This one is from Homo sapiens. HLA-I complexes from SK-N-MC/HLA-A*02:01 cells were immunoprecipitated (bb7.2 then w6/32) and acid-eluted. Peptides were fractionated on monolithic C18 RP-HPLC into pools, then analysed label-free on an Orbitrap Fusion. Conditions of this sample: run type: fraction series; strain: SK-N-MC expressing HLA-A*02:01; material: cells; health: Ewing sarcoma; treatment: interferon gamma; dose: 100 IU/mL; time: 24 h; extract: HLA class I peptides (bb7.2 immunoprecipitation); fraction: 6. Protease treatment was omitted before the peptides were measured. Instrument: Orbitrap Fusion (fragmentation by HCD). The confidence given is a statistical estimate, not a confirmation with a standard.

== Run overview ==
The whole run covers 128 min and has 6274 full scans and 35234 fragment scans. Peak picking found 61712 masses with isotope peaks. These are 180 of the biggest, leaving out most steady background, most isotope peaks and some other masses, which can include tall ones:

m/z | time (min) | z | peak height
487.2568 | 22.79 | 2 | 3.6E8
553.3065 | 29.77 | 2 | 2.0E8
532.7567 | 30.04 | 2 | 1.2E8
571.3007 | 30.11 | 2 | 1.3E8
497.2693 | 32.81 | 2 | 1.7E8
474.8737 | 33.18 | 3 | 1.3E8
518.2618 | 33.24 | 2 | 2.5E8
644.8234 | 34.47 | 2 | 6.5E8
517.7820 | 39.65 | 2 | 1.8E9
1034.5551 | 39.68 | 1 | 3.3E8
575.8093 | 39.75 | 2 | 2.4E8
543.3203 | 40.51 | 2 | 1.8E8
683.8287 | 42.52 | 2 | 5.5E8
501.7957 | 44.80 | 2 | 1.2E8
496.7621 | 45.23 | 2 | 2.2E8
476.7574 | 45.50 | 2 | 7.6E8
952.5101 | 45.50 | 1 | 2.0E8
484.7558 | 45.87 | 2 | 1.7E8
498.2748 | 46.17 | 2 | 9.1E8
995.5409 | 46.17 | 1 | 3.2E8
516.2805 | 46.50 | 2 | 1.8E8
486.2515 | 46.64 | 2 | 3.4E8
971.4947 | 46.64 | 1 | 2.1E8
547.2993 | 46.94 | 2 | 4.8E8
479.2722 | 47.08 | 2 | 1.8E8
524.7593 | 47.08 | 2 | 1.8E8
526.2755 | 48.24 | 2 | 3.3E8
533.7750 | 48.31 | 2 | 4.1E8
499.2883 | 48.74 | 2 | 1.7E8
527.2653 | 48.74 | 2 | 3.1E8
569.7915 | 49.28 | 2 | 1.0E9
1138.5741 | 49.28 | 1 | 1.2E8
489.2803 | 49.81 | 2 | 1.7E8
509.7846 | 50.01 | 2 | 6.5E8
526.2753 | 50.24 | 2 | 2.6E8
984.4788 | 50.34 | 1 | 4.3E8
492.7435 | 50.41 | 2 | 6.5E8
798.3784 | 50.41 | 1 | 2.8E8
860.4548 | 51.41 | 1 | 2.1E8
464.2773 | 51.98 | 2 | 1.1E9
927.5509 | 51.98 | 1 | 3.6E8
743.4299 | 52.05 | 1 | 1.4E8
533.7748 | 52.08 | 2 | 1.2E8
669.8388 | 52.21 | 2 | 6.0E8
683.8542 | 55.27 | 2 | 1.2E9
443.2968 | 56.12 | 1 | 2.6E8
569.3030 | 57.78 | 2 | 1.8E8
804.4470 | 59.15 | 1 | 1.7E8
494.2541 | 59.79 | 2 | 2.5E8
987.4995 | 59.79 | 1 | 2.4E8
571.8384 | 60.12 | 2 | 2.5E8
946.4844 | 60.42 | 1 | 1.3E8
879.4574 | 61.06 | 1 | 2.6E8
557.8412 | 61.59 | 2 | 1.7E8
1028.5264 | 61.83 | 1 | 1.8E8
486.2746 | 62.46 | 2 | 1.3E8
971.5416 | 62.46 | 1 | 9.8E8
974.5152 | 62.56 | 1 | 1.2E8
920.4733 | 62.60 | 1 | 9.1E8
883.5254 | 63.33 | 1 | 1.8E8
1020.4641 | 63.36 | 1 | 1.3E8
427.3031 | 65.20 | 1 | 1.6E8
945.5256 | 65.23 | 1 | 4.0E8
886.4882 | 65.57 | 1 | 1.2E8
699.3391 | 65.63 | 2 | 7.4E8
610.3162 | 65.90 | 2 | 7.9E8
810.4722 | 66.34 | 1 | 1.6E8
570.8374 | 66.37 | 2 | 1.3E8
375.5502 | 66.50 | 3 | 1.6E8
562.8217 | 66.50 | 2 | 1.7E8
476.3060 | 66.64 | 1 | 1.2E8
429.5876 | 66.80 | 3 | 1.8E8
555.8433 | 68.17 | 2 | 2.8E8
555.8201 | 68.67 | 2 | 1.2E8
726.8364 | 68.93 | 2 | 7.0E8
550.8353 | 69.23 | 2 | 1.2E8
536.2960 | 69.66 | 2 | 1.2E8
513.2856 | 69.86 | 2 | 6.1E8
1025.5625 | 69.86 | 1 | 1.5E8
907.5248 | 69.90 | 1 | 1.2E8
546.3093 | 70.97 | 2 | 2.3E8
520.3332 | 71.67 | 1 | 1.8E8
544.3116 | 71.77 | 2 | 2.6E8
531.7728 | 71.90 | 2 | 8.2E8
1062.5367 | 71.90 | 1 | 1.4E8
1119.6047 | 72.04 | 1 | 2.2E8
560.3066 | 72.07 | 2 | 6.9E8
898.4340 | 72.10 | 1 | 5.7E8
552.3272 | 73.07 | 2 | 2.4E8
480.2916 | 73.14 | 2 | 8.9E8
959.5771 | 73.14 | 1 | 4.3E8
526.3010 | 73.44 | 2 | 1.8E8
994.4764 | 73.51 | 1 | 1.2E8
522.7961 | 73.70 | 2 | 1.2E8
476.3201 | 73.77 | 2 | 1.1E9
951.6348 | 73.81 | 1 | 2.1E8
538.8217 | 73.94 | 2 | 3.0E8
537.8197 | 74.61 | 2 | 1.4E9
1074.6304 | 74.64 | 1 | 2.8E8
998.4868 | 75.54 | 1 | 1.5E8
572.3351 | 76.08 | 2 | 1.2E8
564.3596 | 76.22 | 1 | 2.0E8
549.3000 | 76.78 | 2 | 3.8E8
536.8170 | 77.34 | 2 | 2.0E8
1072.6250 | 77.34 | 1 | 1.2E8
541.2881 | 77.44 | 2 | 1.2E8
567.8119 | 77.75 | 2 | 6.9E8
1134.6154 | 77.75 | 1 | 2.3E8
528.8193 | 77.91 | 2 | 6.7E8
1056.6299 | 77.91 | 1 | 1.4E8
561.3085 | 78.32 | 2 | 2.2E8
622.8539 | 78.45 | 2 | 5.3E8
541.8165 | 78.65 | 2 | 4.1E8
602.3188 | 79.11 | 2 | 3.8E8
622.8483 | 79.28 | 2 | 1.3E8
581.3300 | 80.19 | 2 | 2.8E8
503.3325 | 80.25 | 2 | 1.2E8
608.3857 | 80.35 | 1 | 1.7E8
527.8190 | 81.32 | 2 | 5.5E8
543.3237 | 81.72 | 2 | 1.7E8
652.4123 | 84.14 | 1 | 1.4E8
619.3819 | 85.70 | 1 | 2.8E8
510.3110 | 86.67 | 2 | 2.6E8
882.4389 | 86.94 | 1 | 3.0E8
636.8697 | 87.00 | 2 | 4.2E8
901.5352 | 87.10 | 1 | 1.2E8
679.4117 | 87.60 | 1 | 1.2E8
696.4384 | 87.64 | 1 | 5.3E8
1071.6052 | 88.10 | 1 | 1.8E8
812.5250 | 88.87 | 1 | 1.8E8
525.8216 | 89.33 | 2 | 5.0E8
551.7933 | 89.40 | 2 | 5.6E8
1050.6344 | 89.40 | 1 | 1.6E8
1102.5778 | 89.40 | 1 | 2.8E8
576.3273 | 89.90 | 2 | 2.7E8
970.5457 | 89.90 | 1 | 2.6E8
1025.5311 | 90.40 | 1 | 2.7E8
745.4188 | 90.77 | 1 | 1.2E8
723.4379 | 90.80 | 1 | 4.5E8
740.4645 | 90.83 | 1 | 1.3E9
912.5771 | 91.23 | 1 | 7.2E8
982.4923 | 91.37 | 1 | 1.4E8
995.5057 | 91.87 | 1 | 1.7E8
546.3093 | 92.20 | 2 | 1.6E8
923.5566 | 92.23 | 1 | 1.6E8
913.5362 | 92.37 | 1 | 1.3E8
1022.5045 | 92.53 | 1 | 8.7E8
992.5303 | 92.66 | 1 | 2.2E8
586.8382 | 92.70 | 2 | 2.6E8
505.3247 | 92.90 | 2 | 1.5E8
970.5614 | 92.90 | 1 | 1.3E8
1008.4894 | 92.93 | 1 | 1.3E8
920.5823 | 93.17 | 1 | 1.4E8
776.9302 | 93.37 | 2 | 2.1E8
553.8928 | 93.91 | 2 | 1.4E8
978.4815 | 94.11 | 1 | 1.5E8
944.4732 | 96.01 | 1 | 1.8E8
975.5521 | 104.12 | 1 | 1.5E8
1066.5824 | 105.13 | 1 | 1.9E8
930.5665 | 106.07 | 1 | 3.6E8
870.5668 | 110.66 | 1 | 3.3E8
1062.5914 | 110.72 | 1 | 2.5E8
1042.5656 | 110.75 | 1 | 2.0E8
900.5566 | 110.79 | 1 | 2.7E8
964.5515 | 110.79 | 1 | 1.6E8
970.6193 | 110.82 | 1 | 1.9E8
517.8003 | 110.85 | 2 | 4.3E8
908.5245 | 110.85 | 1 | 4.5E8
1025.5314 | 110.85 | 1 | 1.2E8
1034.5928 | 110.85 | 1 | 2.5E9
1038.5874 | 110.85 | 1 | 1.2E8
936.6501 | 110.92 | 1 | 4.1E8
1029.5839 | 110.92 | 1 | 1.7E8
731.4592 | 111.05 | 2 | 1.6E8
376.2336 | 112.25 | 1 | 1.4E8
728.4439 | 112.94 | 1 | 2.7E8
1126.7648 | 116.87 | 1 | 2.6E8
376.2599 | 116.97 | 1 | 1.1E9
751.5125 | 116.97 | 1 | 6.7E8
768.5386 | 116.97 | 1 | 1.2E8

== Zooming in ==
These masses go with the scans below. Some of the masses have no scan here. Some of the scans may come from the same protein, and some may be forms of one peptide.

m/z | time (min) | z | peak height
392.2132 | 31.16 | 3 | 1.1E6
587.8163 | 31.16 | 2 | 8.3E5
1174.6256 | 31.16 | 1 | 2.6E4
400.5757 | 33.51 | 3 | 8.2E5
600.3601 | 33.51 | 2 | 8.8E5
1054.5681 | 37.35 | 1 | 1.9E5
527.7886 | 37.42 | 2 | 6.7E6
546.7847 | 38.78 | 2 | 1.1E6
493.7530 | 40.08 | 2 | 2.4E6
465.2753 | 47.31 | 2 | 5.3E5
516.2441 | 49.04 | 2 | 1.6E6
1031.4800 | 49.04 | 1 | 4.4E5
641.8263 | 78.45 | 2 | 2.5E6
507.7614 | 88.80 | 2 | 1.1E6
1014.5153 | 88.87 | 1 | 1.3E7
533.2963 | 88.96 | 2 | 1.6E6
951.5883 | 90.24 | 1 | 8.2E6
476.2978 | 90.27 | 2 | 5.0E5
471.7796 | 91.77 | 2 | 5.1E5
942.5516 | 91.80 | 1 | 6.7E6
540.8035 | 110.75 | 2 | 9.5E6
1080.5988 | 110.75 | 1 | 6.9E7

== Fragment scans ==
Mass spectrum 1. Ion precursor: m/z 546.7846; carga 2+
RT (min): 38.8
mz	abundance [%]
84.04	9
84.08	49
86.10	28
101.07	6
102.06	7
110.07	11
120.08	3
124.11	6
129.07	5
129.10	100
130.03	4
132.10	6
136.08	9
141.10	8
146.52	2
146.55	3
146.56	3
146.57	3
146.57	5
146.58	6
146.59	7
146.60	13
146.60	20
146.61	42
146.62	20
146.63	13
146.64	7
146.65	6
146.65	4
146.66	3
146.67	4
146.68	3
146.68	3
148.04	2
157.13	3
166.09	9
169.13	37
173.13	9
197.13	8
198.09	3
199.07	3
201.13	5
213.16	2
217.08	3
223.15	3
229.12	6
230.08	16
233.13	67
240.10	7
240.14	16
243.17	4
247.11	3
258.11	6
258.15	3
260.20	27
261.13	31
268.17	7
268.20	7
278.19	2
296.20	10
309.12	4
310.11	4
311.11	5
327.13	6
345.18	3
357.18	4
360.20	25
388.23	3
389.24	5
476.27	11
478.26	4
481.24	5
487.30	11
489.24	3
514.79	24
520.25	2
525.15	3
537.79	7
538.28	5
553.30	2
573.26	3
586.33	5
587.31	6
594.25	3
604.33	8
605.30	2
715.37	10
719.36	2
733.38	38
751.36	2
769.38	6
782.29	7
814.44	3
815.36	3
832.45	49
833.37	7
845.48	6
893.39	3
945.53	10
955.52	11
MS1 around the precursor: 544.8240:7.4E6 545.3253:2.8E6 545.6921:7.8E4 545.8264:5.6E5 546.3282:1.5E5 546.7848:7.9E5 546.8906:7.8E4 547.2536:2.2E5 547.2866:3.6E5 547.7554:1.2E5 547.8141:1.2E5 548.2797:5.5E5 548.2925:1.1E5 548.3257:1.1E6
Best match: M(+15.99)LVEQSEKL (prob. 99%)
Assignments:
132.10	y1
260.20	y2
389.24	y3
476.27	y4
604.33	y5
733.38	y6
832.45	y7
945.53	y8
261.13	b2
360.20	b3
489.24	b4
833.37	b7
481.24	b8²⁺
243.17	y2-NH3
586.33	y5-H2O
587.31	y5-NH3
715.37	y6-H2O
814.44	y7-H2O
197.13	b2-CH4SO
296.20	b3-CH4SO
553.30	b5-CH4SO
769.38	b7-CH4SO
815.36	b7-H2O
233.13	a2
514.79	parent-CH4SO²⁺
537.79	parent-H2O²⁺
345.18	internal SEK
357.18	internal VEQ
84.04	Imm-E-H2O
84.08	Imm-K-NH3
86.10	Imm-L/I
101.07	Imm-Q
102.06	Imm-E

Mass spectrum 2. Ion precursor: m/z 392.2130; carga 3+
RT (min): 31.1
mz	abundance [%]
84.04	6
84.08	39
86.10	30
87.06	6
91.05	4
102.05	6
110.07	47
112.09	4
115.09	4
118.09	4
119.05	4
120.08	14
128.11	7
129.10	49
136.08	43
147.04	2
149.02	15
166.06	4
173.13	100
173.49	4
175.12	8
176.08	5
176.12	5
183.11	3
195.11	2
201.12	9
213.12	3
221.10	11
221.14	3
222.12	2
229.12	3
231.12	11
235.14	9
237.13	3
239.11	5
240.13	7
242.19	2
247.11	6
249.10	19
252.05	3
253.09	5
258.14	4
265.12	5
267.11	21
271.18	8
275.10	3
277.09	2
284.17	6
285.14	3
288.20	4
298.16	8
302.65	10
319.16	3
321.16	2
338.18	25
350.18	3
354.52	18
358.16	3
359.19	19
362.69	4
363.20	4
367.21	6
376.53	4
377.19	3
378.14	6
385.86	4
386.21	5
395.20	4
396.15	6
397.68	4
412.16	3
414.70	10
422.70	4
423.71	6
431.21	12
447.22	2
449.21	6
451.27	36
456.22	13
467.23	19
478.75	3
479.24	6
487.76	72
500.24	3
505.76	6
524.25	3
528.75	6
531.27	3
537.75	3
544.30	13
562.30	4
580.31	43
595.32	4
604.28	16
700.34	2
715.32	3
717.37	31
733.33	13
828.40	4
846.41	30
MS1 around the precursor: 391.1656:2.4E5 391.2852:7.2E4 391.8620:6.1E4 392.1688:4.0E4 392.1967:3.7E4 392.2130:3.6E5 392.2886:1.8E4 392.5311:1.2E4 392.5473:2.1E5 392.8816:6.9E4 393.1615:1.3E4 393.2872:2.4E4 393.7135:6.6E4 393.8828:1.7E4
Best match: SLKEHEYRL (prob. 99%)
Assignments:
288.20	y2
451.27	y3
580.31	y4
717.37	y5
359.19	y5²⁺
846.41	y6
423.71	y6²⁺
487.76	y7²⁺
544.30	y8²⁺
363.20	y8³⁺
201.12	b2
595.32	b5
298.16	b5²⁺
362.69	b6²⁺
271.18	y2-NH3
562.30	y4-H2O
700.34	y5-NH3
350.18	y5-H2O²⁺
828.40	y6-H2O
414.70	y6-H2O²⁺
478.75	y7-H2O²⁺
479.24	y7-NH3²⁺
183.11	b2-H2O
173.13	a2
386.21	parent-H2O³⁺
239.11	internal EH-CO
240.13	internal KE-H2O
242.19	internal LK
249.10	internal EH-H2O
258.14	internal KE
267.11	internal EH
377.19	internal KEH-H2O
378.14	internal EHE-H2O
395.20	internal KEH
396.15	internal EHE
449.21	internal EYR
524.25	internal KEHE
84.04	Imm-E-H2O
84.08	Imm-K-NH3
86.10	Imm-L/I
102.05	Imm-E
110.07	Imm-H
112.09	Imm-R-NH3
136.08	Imm-Y

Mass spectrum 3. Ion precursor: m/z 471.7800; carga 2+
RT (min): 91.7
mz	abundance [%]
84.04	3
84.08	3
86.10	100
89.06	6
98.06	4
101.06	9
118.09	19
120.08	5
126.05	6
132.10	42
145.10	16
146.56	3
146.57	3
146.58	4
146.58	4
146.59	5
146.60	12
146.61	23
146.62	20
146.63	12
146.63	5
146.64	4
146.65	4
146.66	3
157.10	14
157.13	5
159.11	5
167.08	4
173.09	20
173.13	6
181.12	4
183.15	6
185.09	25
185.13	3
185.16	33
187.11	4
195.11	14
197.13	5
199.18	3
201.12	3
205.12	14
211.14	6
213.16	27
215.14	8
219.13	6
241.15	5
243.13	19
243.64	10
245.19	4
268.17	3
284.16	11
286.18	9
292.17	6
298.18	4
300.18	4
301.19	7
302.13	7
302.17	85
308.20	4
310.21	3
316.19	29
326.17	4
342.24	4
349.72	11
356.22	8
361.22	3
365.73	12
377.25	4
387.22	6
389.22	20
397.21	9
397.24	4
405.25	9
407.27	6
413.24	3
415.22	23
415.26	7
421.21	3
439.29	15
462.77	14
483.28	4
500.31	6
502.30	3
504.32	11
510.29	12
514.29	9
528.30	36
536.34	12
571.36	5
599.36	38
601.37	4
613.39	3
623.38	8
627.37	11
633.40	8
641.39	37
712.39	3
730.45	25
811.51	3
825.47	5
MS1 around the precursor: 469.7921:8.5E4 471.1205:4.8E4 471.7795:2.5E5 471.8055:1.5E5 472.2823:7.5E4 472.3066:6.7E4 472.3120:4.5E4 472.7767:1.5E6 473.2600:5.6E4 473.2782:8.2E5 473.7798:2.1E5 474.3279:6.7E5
Best match: TAIELIPSV (prob. 99%)
Assignments:
118.09	y1
205.12	y2
302.17	y3
415.26	y4
173.09	b2
286.18	b3
415.22	b4
528.30	b5
641.39	b6
825.47	b8
187.11	y2-H2O
284.16	y3-H2O
397.24	y4-H2O
268.17	b3-H2O
397.21	b4-H2O
510.29	b5-H2O
623.38	b6-H2O
145.10	a2
387.22	a4
500.31	a5
613.39	a6
462.77	parent-H2O²⁺
298.18	internal IPS
356.22	internal IEL
84.04	Imm-E-H2O
86.10	Imm-L/I

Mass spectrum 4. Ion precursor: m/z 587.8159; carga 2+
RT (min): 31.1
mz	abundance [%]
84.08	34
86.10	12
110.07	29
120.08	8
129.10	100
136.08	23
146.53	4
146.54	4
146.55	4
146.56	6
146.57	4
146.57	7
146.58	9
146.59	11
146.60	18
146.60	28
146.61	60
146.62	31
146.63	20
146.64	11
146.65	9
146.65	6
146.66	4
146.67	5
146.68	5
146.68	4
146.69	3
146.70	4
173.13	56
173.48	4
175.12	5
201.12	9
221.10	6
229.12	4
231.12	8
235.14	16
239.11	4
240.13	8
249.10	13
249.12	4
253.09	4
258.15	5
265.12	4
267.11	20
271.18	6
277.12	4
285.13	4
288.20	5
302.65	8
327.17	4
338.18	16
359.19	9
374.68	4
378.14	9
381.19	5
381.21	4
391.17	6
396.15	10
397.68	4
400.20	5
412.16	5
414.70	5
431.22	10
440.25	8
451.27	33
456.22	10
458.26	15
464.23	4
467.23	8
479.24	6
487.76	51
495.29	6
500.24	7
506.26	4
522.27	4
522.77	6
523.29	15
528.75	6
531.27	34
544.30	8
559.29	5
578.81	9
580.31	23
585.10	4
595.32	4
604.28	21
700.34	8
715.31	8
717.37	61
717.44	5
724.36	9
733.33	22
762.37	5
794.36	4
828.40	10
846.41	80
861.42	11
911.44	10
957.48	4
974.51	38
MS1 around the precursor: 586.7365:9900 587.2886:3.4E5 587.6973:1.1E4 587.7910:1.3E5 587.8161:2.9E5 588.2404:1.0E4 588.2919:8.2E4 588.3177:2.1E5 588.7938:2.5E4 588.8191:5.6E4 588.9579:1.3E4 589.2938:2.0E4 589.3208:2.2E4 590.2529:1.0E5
The same neutral mass as scan 2, in a different charge state and at about the same time. The peaks in common include that scan's y2, y3, y4, y5, y5²⁺, y6, y7²⁺ and y8²⁺.
Best match: SLKEHEYRL (prob. 99%)
Assignments:
288.20	y2
451.27	y3
580.31	y4
717.37	y5
359.19	y5²⁺
846.41	y6
974.51	y7
487.76	y7²⁺
544.30	y8²⁺
201.12	b2
458.26	b4
595.32	b5
724.36	b6
522.27	b8²⁺
271.18	y2-NH3
700.34	y5-NH3
828.40	y6-H2O
414.70	y6-H2O²⁺
957.48	y7-NH3
479.24	y7-NH3²⁺
440.25	b4-H2O
173.13	a2
578.81	parent-H2O²⁺
378.14	internal EHE-H2O
396.15	internal EHE
84.08	Imm-K-NH3
86.10	Imm-L/I
110.07	Imm-H
136.08	Imm-Y

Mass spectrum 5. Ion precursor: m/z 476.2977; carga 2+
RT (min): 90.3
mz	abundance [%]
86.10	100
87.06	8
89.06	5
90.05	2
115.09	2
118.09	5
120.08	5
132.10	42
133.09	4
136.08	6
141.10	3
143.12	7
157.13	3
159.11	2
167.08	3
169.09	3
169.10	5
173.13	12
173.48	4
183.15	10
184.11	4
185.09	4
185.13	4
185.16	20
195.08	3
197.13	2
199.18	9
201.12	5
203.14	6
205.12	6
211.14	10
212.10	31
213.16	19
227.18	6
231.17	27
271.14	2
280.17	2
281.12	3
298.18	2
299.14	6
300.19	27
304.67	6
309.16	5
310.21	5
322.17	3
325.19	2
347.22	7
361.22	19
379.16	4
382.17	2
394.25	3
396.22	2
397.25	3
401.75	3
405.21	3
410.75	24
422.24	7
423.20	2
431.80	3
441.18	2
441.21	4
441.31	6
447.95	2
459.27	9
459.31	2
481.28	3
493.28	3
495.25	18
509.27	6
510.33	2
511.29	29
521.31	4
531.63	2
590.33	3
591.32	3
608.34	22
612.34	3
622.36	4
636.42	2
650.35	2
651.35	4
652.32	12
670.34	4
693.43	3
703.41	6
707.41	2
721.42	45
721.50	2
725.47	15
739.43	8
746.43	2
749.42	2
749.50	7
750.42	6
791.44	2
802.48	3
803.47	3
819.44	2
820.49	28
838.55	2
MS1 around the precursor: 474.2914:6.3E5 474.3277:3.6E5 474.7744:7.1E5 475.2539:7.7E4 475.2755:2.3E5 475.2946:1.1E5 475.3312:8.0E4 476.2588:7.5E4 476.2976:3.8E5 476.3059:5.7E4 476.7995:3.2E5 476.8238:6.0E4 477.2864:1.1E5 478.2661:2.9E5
Best match: VLSPNPLVL (prob. 99%)
Assignments:
132.10	y1
231.17	y2
441.31	y4
739.43	y7
213.16	b2
300.19	b3
397.25	b4
511.29	b5
608.34	b6
721.42	b7
820.49	b8
493.28	b5-H2O
590.33	b6-H2O
591.32	b6-NH3
703.41	b7-H2O
802.48	b8-H2O
185.16	a2
693.43	a7
167.08	internal SP-H2O
173.13	internal LS-CO
183.15	internal PL-CO
184.11	internal PN-CO
185.09	internal SP
201.12	internal LS
211.14	internal PL
212.10	internal PN
280.17	internal LSP-H2O
281.12	internal SPN-H2O
298.18	internal LSP
299.14	internal SPN
309.16	internal PNP
310.21	internal PLV
325.19	internal NPL
422.24	internal PNPL
521.31	internal PNPLV
86.10	Imm-L/I
87.06	Imm-N

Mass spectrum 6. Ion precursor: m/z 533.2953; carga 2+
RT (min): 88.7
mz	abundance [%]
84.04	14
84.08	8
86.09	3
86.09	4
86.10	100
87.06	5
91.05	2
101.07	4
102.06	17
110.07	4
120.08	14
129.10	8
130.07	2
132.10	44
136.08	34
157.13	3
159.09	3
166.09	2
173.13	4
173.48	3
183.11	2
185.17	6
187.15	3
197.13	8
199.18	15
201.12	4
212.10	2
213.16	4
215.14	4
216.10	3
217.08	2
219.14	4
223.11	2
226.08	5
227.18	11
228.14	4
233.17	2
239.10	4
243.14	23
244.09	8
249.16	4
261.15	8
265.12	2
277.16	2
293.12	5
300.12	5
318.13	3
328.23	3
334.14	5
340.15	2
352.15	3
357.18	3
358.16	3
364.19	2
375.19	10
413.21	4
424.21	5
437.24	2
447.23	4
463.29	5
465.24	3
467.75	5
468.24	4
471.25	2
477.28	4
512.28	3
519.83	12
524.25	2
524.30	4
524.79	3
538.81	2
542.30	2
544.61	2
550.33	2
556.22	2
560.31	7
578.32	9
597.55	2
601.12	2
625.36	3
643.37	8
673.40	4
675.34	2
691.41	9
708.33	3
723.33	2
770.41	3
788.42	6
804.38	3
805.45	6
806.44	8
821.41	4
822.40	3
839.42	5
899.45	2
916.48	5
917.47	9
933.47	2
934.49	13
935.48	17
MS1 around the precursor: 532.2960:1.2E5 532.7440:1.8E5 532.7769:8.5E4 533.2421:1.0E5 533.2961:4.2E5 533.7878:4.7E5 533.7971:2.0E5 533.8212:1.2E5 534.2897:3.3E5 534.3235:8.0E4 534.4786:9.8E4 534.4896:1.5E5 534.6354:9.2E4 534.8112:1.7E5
Best match: ILTSYINEL (prob. 99%)
Assignments:
132.10	y1
261.15	y2
375.19	y3
839.42	y7
227.18	b2
328.23	b3
578.32	b5
691.41	b6
805.45	b7
934.49	b8
243.14	y2-H2O
357.18	y3-H2O
358.16	y3-NH3
471.25	y4-NH3
821.41	y7-H2O
822.40	y7-NH3
935.48	y8-NH3
560.31	b5-H2O
673.40	b6-H2O
788.42	b7-NH3
916.48	b8-H2O
917.47	b8-NH3
199.18	a2
550.33	a5
524.30	parent-H2O²⁺
524.79	parent-NH3²⁺
187.15	internal LT-CO
197.13	internal LT-H2O
215.14	internal LT
216.10	internal NE-CO
226.08	internal NE-H2O
228.14	internal IN
244.09	internal NE
249.16	internal YI-CO
277.16	internal YI
334.14	internal TSY-H2O
352.15	internal TSY
364.19	internal SYI
465.24	internal LTSY
84.04	Imm-E-H2O
86.10	Imm-L/I
87.06	Imm-N
102.06	Imm-E
136.08	Imm-Y

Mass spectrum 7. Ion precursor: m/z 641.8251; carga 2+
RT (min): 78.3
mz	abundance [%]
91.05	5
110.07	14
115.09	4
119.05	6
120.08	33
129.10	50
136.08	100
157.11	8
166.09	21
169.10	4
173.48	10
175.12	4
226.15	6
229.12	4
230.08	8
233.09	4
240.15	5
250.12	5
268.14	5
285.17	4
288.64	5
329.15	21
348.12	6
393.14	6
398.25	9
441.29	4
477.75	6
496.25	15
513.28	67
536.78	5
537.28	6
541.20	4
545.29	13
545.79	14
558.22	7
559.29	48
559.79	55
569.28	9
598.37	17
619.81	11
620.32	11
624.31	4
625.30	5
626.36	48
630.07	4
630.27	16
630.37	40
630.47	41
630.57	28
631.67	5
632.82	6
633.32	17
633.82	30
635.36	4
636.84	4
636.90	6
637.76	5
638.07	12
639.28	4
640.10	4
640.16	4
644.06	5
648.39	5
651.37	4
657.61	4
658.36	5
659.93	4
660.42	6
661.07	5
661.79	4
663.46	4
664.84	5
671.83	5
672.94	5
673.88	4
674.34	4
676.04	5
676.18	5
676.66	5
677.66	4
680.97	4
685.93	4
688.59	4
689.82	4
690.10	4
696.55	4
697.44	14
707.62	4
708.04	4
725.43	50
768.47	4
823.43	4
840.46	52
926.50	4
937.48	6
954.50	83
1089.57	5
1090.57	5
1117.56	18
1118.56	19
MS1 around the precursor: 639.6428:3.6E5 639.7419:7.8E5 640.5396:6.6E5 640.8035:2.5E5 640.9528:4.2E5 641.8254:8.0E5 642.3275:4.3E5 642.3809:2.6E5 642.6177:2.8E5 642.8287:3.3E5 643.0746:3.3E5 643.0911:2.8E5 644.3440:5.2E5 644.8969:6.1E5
Best match: RQIDLVDNYF (prob. 99%)
Assignments:
166.09	y1
329.15	y2
558.22	y4
285.17	b2
398.25	b3
513.28	b4
626.36	b5
725.43	b6
840.46	b7
954.50	b8
477.75	b8²⁺
1117.56	b9
559.29	b9²⁺
541.20	y4-NH3
639.28	y5-H2O
268.14	b2-NH3
496.25	b4-NH3
823.43	b7-NH3
598.37	a5
697.44	a6
926.50	a8
1089.57	a9
632.82	parent-H2O²⁺
633.32	parent-NH3²⁺
229.12	internal ID
230.08	internal DN
393.14	internal DNY
120.08	Imm-F
136.08	Imm-Y
559.79	b9²⁺+i
1090.57	a9+i
1118.56	b9+i

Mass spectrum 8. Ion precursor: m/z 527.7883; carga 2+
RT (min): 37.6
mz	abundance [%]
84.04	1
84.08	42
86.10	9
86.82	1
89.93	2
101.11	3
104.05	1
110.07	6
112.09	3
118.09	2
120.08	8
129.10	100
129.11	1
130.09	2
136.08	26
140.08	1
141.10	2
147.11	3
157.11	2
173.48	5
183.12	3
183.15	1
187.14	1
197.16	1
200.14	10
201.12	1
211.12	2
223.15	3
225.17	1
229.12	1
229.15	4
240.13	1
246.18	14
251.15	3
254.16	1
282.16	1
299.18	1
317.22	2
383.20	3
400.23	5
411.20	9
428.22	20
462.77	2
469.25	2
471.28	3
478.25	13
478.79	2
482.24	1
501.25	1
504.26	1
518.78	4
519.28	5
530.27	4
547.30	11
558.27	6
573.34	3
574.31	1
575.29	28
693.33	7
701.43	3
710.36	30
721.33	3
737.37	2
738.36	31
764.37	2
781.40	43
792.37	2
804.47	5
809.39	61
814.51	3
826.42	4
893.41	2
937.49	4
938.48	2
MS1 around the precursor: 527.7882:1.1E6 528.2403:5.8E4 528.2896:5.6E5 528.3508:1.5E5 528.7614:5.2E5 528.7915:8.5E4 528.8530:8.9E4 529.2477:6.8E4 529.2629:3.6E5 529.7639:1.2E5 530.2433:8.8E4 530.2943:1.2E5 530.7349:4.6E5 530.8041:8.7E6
Best match: RAAEFYAKV (prob. 99%)
Assignments:
118.09	y1
246.18	y2
317.22	y3
299.18	b3
428.22	b4
575.29	b5
738.36	b6
809.39	b7
937.49	b8
469.25	b8²⁺
229.15	y2-NH3
211.12	b2-NH3
282.16	b3-NH3
411.20	b4-NH3
558.27	b5-NH3
721.33	b6-NH3
792.37	b7-NH3
400.23	a4
547.30	a5
710.36	a6
781.40	a7
518.78	parent-H2O²⁺
519.28	parent-NH3²⁺
84.04	Imm-E-H2O
84.08	Imm-K-NH3
101.11	Imm-K
112.09	Imm-R-NH3
120.08	Imm-F
136.08	Imm-Y

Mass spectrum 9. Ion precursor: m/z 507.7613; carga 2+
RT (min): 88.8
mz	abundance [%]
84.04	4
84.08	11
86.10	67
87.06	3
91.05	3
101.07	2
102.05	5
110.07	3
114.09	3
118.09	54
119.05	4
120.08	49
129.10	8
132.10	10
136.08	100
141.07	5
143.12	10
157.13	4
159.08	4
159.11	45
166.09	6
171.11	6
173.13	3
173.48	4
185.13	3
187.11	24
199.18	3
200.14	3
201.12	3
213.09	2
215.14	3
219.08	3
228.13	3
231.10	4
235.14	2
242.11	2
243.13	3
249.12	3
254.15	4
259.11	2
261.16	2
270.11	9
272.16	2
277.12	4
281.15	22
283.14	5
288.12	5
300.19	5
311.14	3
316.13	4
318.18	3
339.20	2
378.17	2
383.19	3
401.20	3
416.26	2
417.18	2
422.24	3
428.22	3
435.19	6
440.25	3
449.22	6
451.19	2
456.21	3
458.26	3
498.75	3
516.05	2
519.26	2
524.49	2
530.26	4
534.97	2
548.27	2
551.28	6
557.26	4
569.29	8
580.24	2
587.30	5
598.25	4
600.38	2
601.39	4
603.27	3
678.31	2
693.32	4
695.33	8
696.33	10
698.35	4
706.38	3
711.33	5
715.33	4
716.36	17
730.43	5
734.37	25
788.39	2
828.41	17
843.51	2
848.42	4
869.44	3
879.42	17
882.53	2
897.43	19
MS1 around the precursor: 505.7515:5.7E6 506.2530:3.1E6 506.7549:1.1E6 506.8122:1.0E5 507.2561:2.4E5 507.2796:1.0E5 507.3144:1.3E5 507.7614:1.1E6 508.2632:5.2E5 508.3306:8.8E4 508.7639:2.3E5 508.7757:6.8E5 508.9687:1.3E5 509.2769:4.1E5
Best match: SVIGTEFYV (prob. 99%)
Assignments:
118.09	y1
281.15	y2
428.22	y3
557.26	y4
715.33	y6
828.41	y7
187.11	b2
300.19	b3
458.26	b5
587.30	b6
734.37	b7
897.43	b8
339.20	b4-H2O
440.25	b5-H2O
569.29	b6-H2O
716.36	b7-H2O
879.42	b8-H2O
159.11	a2
706.38	a7
869.44	a8
498.75	parent-H2O²⁺
141.07	internal GT-H2O
143.12	internal IG-CO
159.08	internal GT
171.11	internal IG
213.09	internal TE-H2O
231.10	internal TE
249.12	internal EF-CO
254.15	internal IGT-H2O
259.11	internal EF-H2O
270.11	internal GTE-H2O
272.16	internal IGT
277.12	internal EF
283.14	internal FY-CO
288.12	internal GTE
311.14	internal FY
378.17	internal TEF
401.20	internal IGTE
435.19	internal GTEF
84.04	Imm-E-H2O
86.10	Imm-L/I
102.05	Imm-E
120.08	Imm-F
136.08	Imm-Y

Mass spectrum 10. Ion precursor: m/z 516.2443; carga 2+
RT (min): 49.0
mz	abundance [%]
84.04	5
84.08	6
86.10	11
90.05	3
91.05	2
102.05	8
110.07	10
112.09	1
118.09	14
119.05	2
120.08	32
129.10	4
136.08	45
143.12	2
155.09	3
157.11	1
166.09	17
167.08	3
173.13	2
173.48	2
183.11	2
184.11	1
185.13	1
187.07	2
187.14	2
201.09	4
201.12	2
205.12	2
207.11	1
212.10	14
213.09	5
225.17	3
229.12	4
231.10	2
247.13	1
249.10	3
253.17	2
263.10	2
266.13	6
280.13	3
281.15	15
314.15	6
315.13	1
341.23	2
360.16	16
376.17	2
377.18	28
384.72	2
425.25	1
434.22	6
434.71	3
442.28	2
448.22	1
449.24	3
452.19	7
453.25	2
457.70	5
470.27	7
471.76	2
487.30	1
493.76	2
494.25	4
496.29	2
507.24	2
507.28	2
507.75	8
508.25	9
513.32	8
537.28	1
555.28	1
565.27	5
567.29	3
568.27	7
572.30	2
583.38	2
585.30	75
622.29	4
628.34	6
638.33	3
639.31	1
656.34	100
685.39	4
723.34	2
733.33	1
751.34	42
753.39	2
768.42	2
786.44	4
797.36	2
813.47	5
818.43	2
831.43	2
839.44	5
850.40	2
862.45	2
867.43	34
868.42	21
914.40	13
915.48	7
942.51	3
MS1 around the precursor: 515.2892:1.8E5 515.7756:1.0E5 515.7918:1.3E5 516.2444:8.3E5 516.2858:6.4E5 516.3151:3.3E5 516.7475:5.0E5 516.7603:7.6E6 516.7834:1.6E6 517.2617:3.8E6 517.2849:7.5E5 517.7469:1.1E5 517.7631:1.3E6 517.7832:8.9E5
Best match: HQADIGEYV (prob. 99%)
Assignments:
118.09	y1
281.15	y2
266.13	b2
452.19	b4
565.27	b5
622.29	b6
751.34	b7
376.17	b7²⁺
914.40	b8
457.70	b8²⁺
249.10	b2-NH3
733.33	b7-H2O
537.28	a5
723.34	a7
507.24	parent-H2O²⁺
315.13	internal QAD
84.04	Imm-E-H2O
86.10	Imm-L/I
102.05	Imm-E
110.07	Imm-H
136.08	Imm-Y
Likely co-fragmented peptide: RLAEDAPNF/2 at m/z 516.76, with y1 166.09, y2 280.13, b3 341.23, y3 377.18, y4 448.22, b4 470.27, b5 585.30, b6 656.34, b7 753.39, b8 867.43

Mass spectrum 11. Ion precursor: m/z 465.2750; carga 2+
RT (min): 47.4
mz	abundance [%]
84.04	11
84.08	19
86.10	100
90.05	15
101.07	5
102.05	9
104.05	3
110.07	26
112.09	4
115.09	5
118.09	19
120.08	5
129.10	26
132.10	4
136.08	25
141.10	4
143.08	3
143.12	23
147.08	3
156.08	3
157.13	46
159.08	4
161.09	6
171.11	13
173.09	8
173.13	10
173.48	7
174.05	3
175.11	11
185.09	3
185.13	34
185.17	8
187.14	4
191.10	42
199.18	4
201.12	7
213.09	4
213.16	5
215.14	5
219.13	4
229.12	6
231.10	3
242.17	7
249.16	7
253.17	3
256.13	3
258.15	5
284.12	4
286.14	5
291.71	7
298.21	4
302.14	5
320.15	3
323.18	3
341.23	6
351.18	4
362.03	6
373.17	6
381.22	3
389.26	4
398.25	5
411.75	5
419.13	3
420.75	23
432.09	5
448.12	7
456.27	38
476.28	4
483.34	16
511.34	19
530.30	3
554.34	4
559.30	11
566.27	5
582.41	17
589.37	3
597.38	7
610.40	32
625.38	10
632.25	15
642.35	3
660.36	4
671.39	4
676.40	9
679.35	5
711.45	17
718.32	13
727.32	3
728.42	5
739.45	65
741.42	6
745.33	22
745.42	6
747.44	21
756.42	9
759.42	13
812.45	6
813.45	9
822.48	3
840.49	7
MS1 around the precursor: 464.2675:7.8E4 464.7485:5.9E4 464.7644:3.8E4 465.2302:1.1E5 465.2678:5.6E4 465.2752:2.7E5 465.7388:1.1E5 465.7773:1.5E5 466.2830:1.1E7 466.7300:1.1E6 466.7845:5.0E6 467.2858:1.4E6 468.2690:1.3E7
Best match: ALRGLVETA (prob. 99%)
Assignments:
90.05	y1
191.10	y2
320.15	y3
745.42	y7
185.13	b2
341.23	b3
398.25	b4
511.34	b5
610.40	b6
739.45	b7
840.49	b8
420.75	b8²⁺
173.09	y2-H2O
302.14	y3-H2O
381.22	b4-NH3
822.48	b8-H2O
411.75	b8-H2O²⁺
157.13	a2
483.34	a5
582.41	a6
711.45	a7
456.27	parent-H2O²⁺
143.12	internal GL-CO
171.11	internal GL
185.17	internal LV-CO
201.12	internal VE-CO
213.09	internal ET-H2O
213.16	internal LV
229.12	internal VE
231.10	internal ET
84.04	Imm-E-H2O
86.10	Imm-L/I
102.05	Imm-E
112.09	Imm-R-NH3

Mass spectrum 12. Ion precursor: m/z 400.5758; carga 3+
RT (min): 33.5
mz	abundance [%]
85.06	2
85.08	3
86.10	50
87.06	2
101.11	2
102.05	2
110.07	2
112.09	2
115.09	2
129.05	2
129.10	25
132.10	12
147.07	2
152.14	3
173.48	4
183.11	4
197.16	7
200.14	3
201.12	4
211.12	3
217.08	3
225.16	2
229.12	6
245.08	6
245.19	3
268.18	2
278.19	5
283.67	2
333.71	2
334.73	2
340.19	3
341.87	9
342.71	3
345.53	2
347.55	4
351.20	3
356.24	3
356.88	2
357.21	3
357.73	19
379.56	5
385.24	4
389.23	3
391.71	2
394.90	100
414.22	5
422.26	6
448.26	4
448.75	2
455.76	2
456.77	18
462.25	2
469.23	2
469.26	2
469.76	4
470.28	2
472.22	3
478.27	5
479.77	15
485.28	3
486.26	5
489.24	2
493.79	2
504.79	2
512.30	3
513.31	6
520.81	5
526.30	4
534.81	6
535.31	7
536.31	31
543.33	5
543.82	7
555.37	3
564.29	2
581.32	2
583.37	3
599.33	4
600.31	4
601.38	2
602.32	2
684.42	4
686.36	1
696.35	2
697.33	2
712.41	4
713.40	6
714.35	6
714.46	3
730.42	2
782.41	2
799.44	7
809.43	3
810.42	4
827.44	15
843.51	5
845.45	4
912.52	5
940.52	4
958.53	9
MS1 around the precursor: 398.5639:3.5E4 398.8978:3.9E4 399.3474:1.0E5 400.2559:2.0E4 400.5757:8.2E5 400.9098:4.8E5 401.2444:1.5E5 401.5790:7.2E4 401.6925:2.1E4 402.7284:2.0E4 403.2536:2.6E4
Best match: KLDEARKNLL (prob. 98%)
Assignments:
132.10	y1
245.19	y2
714.46	y6
357.73	y6²⁺
843.51	y7
422.26	y7²⁺
958.53	y8
479.77	y8²⁺
536.31	y9²⁺
357.21	b3
486.26	b4
713.40	b6
478.27	b8²⁺
534.81	b9²⁺
940.52	y8-H2O
225.16	b2-NH3
340.19	b3-NH3
469.23	b4-NH3
469.26	b8-H2O²⁺
469.76	b8-NH3²⁺
526.30	b9-NH3²⁺
101.11	a1
394.90	parent-NH3³⁺
201.12	internal LD-CO
217.08	internal DE-CO
229.12	internal LD
245.08	internal DE
356.24	internal ARK
470.28	internal ARKN
472.22	internal DEAR
485.28	internal EARK
86.10	Imm-L/I
87.06	Imm-N
102.05	Imm-E
112.09	Imm-R-NH3
535.31	b9²⁺+i

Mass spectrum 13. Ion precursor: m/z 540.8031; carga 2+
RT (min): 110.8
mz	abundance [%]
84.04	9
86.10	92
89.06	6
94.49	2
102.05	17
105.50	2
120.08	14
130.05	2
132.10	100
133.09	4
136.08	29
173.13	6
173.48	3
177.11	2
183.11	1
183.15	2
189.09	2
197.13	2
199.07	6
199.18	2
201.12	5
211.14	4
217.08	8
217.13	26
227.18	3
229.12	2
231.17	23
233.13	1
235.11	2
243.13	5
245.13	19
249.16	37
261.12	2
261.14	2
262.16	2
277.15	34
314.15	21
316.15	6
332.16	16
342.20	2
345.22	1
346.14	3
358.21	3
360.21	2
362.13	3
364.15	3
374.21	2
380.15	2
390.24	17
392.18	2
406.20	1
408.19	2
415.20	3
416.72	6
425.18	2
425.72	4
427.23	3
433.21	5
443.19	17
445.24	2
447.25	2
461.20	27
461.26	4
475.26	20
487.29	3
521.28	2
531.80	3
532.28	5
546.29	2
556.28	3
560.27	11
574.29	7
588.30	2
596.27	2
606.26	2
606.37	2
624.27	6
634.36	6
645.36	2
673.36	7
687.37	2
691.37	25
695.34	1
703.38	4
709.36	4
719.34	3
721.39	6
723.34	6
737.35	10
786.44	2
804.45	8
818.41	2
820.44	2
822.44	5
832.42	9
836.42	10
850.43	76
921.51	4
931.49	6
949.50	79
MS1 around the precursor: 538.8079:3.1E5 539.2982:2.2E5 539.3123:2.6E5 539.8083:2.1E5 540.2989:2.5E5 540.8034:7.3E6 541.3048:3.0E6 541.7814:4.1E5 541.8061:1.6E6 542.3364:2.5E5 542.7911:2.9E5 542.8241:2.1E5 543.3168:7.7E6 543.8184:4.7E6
Best match: YILPFSEVL (prob. 99%)
Assignments:
132.10	y1
231.17	y2
360.21	y3
447.25	y4
691.37	y6
804.45	y7
277.15	b2
390.24	b3
487.29	b4
634.36	b5
721.39	b6
850.43	b7
949.50	b8
342.20	y3-H2O
673.36	y6-H2O
786.44	y7-H2O
703.38	b6-H2O
832.42	b7-H2O
931.49	b8-H2O
249.16	a2
606.37	a5
822.44	a7
921.51	a8
531.80	parent-H2O²⁺
183.15	internal LP-CO
189.09	internal SE-CO
199.07	internal SE-H2O
199.18	internal IL-CO
201.12	internal EV-CO
211.14	internal LP
217.08	internal SE
217.13	internal PF-CO
227.18	internal IL
229.12	internal EV
235.11	internal FS
245.13	internal PF
314.15	internal PFS-H2O
316.15	internal SEV
332.16	internal PFS
346.14	internal FSE-H2O
358.21	internal LPF
364.15	internal FSE
445.24	internal LPFS
461.20	internal PFSE
560.27	internal PFSEV
84.04	Imm-E-H2O
86.10	Imm-L/I
102.05	Imm-E
120.08	Imm-F
136.08	Imm-Y

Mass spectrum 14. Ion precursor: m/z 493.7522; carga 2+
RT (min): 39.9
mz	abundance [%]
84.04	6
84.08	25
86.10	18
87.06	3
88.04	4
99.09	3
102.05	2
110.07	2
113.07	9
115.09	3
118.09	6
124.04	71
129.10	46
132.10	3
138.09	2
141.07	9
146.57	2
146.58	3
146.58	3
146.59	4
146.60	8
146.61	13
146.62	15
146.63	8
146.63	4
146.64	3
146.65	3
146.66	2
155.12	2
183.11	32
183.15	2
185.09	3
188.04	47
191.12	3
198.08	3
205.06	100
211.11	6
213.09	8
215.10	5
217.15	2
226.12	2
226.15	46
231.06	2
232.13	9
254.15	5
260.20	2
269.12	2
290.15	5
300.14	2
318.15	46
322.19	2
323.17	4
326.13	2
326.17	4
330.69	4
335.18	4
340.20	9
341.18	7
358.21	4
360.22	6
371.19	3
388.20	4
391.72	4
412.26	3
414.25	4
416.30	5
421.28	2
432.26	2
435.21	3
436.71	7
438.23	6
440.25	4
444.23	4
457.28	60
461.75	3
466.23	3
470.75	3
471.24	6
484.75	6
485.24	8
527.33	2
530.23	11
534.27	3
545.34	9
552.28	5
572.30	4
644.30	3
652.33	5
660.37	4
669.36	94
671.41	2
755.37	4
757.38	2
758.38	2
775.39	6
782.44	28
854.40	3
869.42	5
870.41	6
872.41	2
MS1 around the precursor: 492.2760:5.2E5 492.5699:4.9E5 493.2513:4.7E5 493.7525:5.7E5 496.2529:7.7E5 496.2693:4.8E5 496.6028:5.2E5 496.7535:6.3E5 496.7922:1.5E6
Best match: GM(+15.99)LPDPKNV (prob. 99%)
Assignments:
118.09	y1
232.13	y2
360.22	y3
457.28	y4
572.30	y5
669.36	y6
335.18	y6²⁺
782.44	y7
391.72	y7²⁺
205.06	b2
318.15	b3
530.23	b5
755.37	b7
869.42	b8
435.21	b8²⁺
215.10	y2-NH3
440.25	y4-NH3
652.33	y6-NH3
141.07	b2-CH4SO
254.15	b3-CH4SO
300.14	b3-H2O
466.23	b5-CH4SO
290.15	a3
461.75	parent-CH4SO²⁺
484.75	parent-H2O²⁺
485.24	parent-NH3²⁺
185.09	internal PD-CO
213.09	internal PD
226.15	internal PK
326.17	internal LPD
340.20	internal PKN
341.18	internal DPK
438.23	internal PDPK
552.28	internal PDPKN
84.08	Imm-K-NH3
86.10	Imm-L/I
87.06	Imm-N
88.04	Imm-D

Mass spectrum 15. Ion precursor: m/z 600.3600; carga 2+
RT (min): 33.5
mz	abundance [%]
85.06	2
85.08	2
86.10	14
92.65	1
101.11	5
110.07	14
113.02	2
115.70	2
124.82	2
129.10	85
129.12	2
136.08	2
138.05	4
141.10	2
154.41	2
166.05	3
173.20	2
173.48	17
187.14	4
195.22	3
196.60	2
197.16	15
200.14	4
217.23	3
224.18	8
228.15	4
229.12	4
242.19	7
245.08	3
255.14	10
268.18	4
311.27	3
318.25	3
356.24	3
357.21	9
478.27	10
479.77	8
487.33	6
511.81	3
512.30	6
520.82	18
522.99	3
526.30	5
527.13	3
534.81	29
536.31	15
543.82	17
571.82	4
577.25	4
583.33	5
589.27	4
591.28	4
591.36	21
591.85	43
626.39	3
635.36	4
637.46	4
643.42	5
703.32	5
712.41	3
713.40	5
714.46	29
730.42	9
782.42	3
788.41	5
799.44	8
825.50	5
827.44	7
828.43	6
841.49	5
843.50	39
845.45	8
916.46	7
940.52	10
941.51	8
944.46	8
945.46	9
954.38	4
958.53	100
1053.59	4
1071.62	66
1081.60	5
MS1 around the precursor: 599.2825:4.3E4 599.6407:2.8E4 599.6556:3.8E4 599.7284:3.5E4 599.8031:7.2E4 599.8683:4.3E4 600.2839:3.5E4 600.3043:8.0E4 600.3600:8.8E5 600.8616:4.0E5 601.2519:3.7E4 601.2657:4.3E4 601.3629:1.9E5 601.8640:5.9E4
Same neutral mass as scan 12, in a different charge state and at about the same time. Recurring here: that scan's b6, b8²⁺, b9²⁺, y6, y7, y8, y8²⁺ and y9²⁺.
Best match: KLDEARKNLL (prob. 99%)
Assignments:
487.33	y4
643.42	y5
714.46	y6
843.50	y7
958.53	y8
479.77	y8²⁺
1071.62	y9
536.31	y9²⁺
242.19	b2
357.21	b3
713.40	b6
841.49	b7
478.27	b8²⁺
534.81	b9²⁺
825.50	y7-H2O
940.52	y8-H2O
941.51	y8-NH3
224.18	b2-H2O
526.30	b9-NH3²⁺
101.11	a1
591.36	parent-H2O²⁺
591.85	parent-NH3²⁺
228.15	internal AR
229.12	internal LD
245.08	internal DE
86.10	Imm-L/I

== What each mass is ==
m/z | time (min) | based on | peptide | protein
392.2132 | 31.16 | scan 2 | SLKEHEYRL | TRIM27
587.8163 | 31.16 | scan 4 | SLKEHEYRL | TRIM27
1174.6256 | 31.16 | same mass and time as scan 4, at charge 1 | SLKEHEYRL | TRIM27
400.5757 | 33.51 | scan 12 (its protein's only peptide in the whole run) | KLDEARKNLL | FARSA (rests on one peptide)
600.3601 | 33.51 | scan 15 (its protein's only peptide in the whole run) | KLDEARKNLL | FARSA (rests on one peptide)
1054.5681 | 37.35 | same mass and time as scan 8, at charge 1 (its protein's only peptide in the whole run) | RAAEFYAKV | AGPAT2 (rests on one peptide)
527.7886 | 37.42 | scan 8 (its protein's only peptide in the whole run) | RAAEFYAKV | AGPAT2 (rests on one peptide)
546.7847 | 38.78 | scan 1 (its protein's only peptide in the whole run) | M(+15.99)LVEQSEKL | DSTYK (rests on one peptide)
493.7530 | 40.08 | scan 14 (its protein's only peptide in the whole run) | GM(+15.99)LPDPKNV | SLC25A4 (rests on one peptide)
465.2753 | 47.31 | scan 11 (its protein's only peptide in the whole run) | ALRGLVETA | RPP30 (rests on one peptide)
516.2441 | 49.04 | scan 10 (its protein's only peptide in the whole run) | HQADIGEYV | NIP7 (rests on one peptide)
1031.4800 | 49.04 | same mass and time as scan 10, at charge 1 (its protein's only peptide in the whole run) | HQADIGEYV | NIP7 (rests on one peptide)
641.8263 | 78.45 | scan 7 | RQIDLVDNYF | TRIM33
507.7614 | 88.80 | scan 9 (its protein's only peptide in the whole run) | SVIGTEFYV | ACAD11 (rests on one peptide)
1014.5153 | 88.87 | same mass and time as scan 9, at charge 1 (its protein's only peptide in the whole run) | SVIGTEFYV | ACAD11 (rests on one peptide)
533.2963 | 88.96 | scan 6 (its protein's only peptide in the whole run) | ILTSYINEL | SPG11 (rests on one peptide)
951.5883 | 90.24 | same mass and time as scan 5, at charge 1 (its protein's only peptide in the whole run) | VLSPNPLVL | SQLE (rests on one peptide)
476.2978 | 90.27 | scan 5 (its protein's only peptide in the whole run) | VLSPNPLVL | SQLE (rests on one peptide)
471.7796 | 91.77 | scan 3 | TAIELIPSV | TRIM33
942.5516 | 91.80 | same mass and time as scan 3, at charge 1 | TAIELIPSV | TRIM33
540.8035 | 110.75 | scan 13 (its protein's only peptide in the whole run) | YILPFSEVL | EXT2 (rests on one peptide)
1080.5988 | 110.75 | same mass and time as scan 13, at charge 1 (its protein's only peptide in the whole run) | YILPFSEVL | EXT2 (rests on one peptide)

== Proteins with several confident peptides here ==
- Scans 3 and 7: 2 peptides of E3 ubiquitin-protein ligase TRIM33 (TRIM33, Q9UPN9). These scans cover residues 189-198 and 663-671 of its 1127 residues.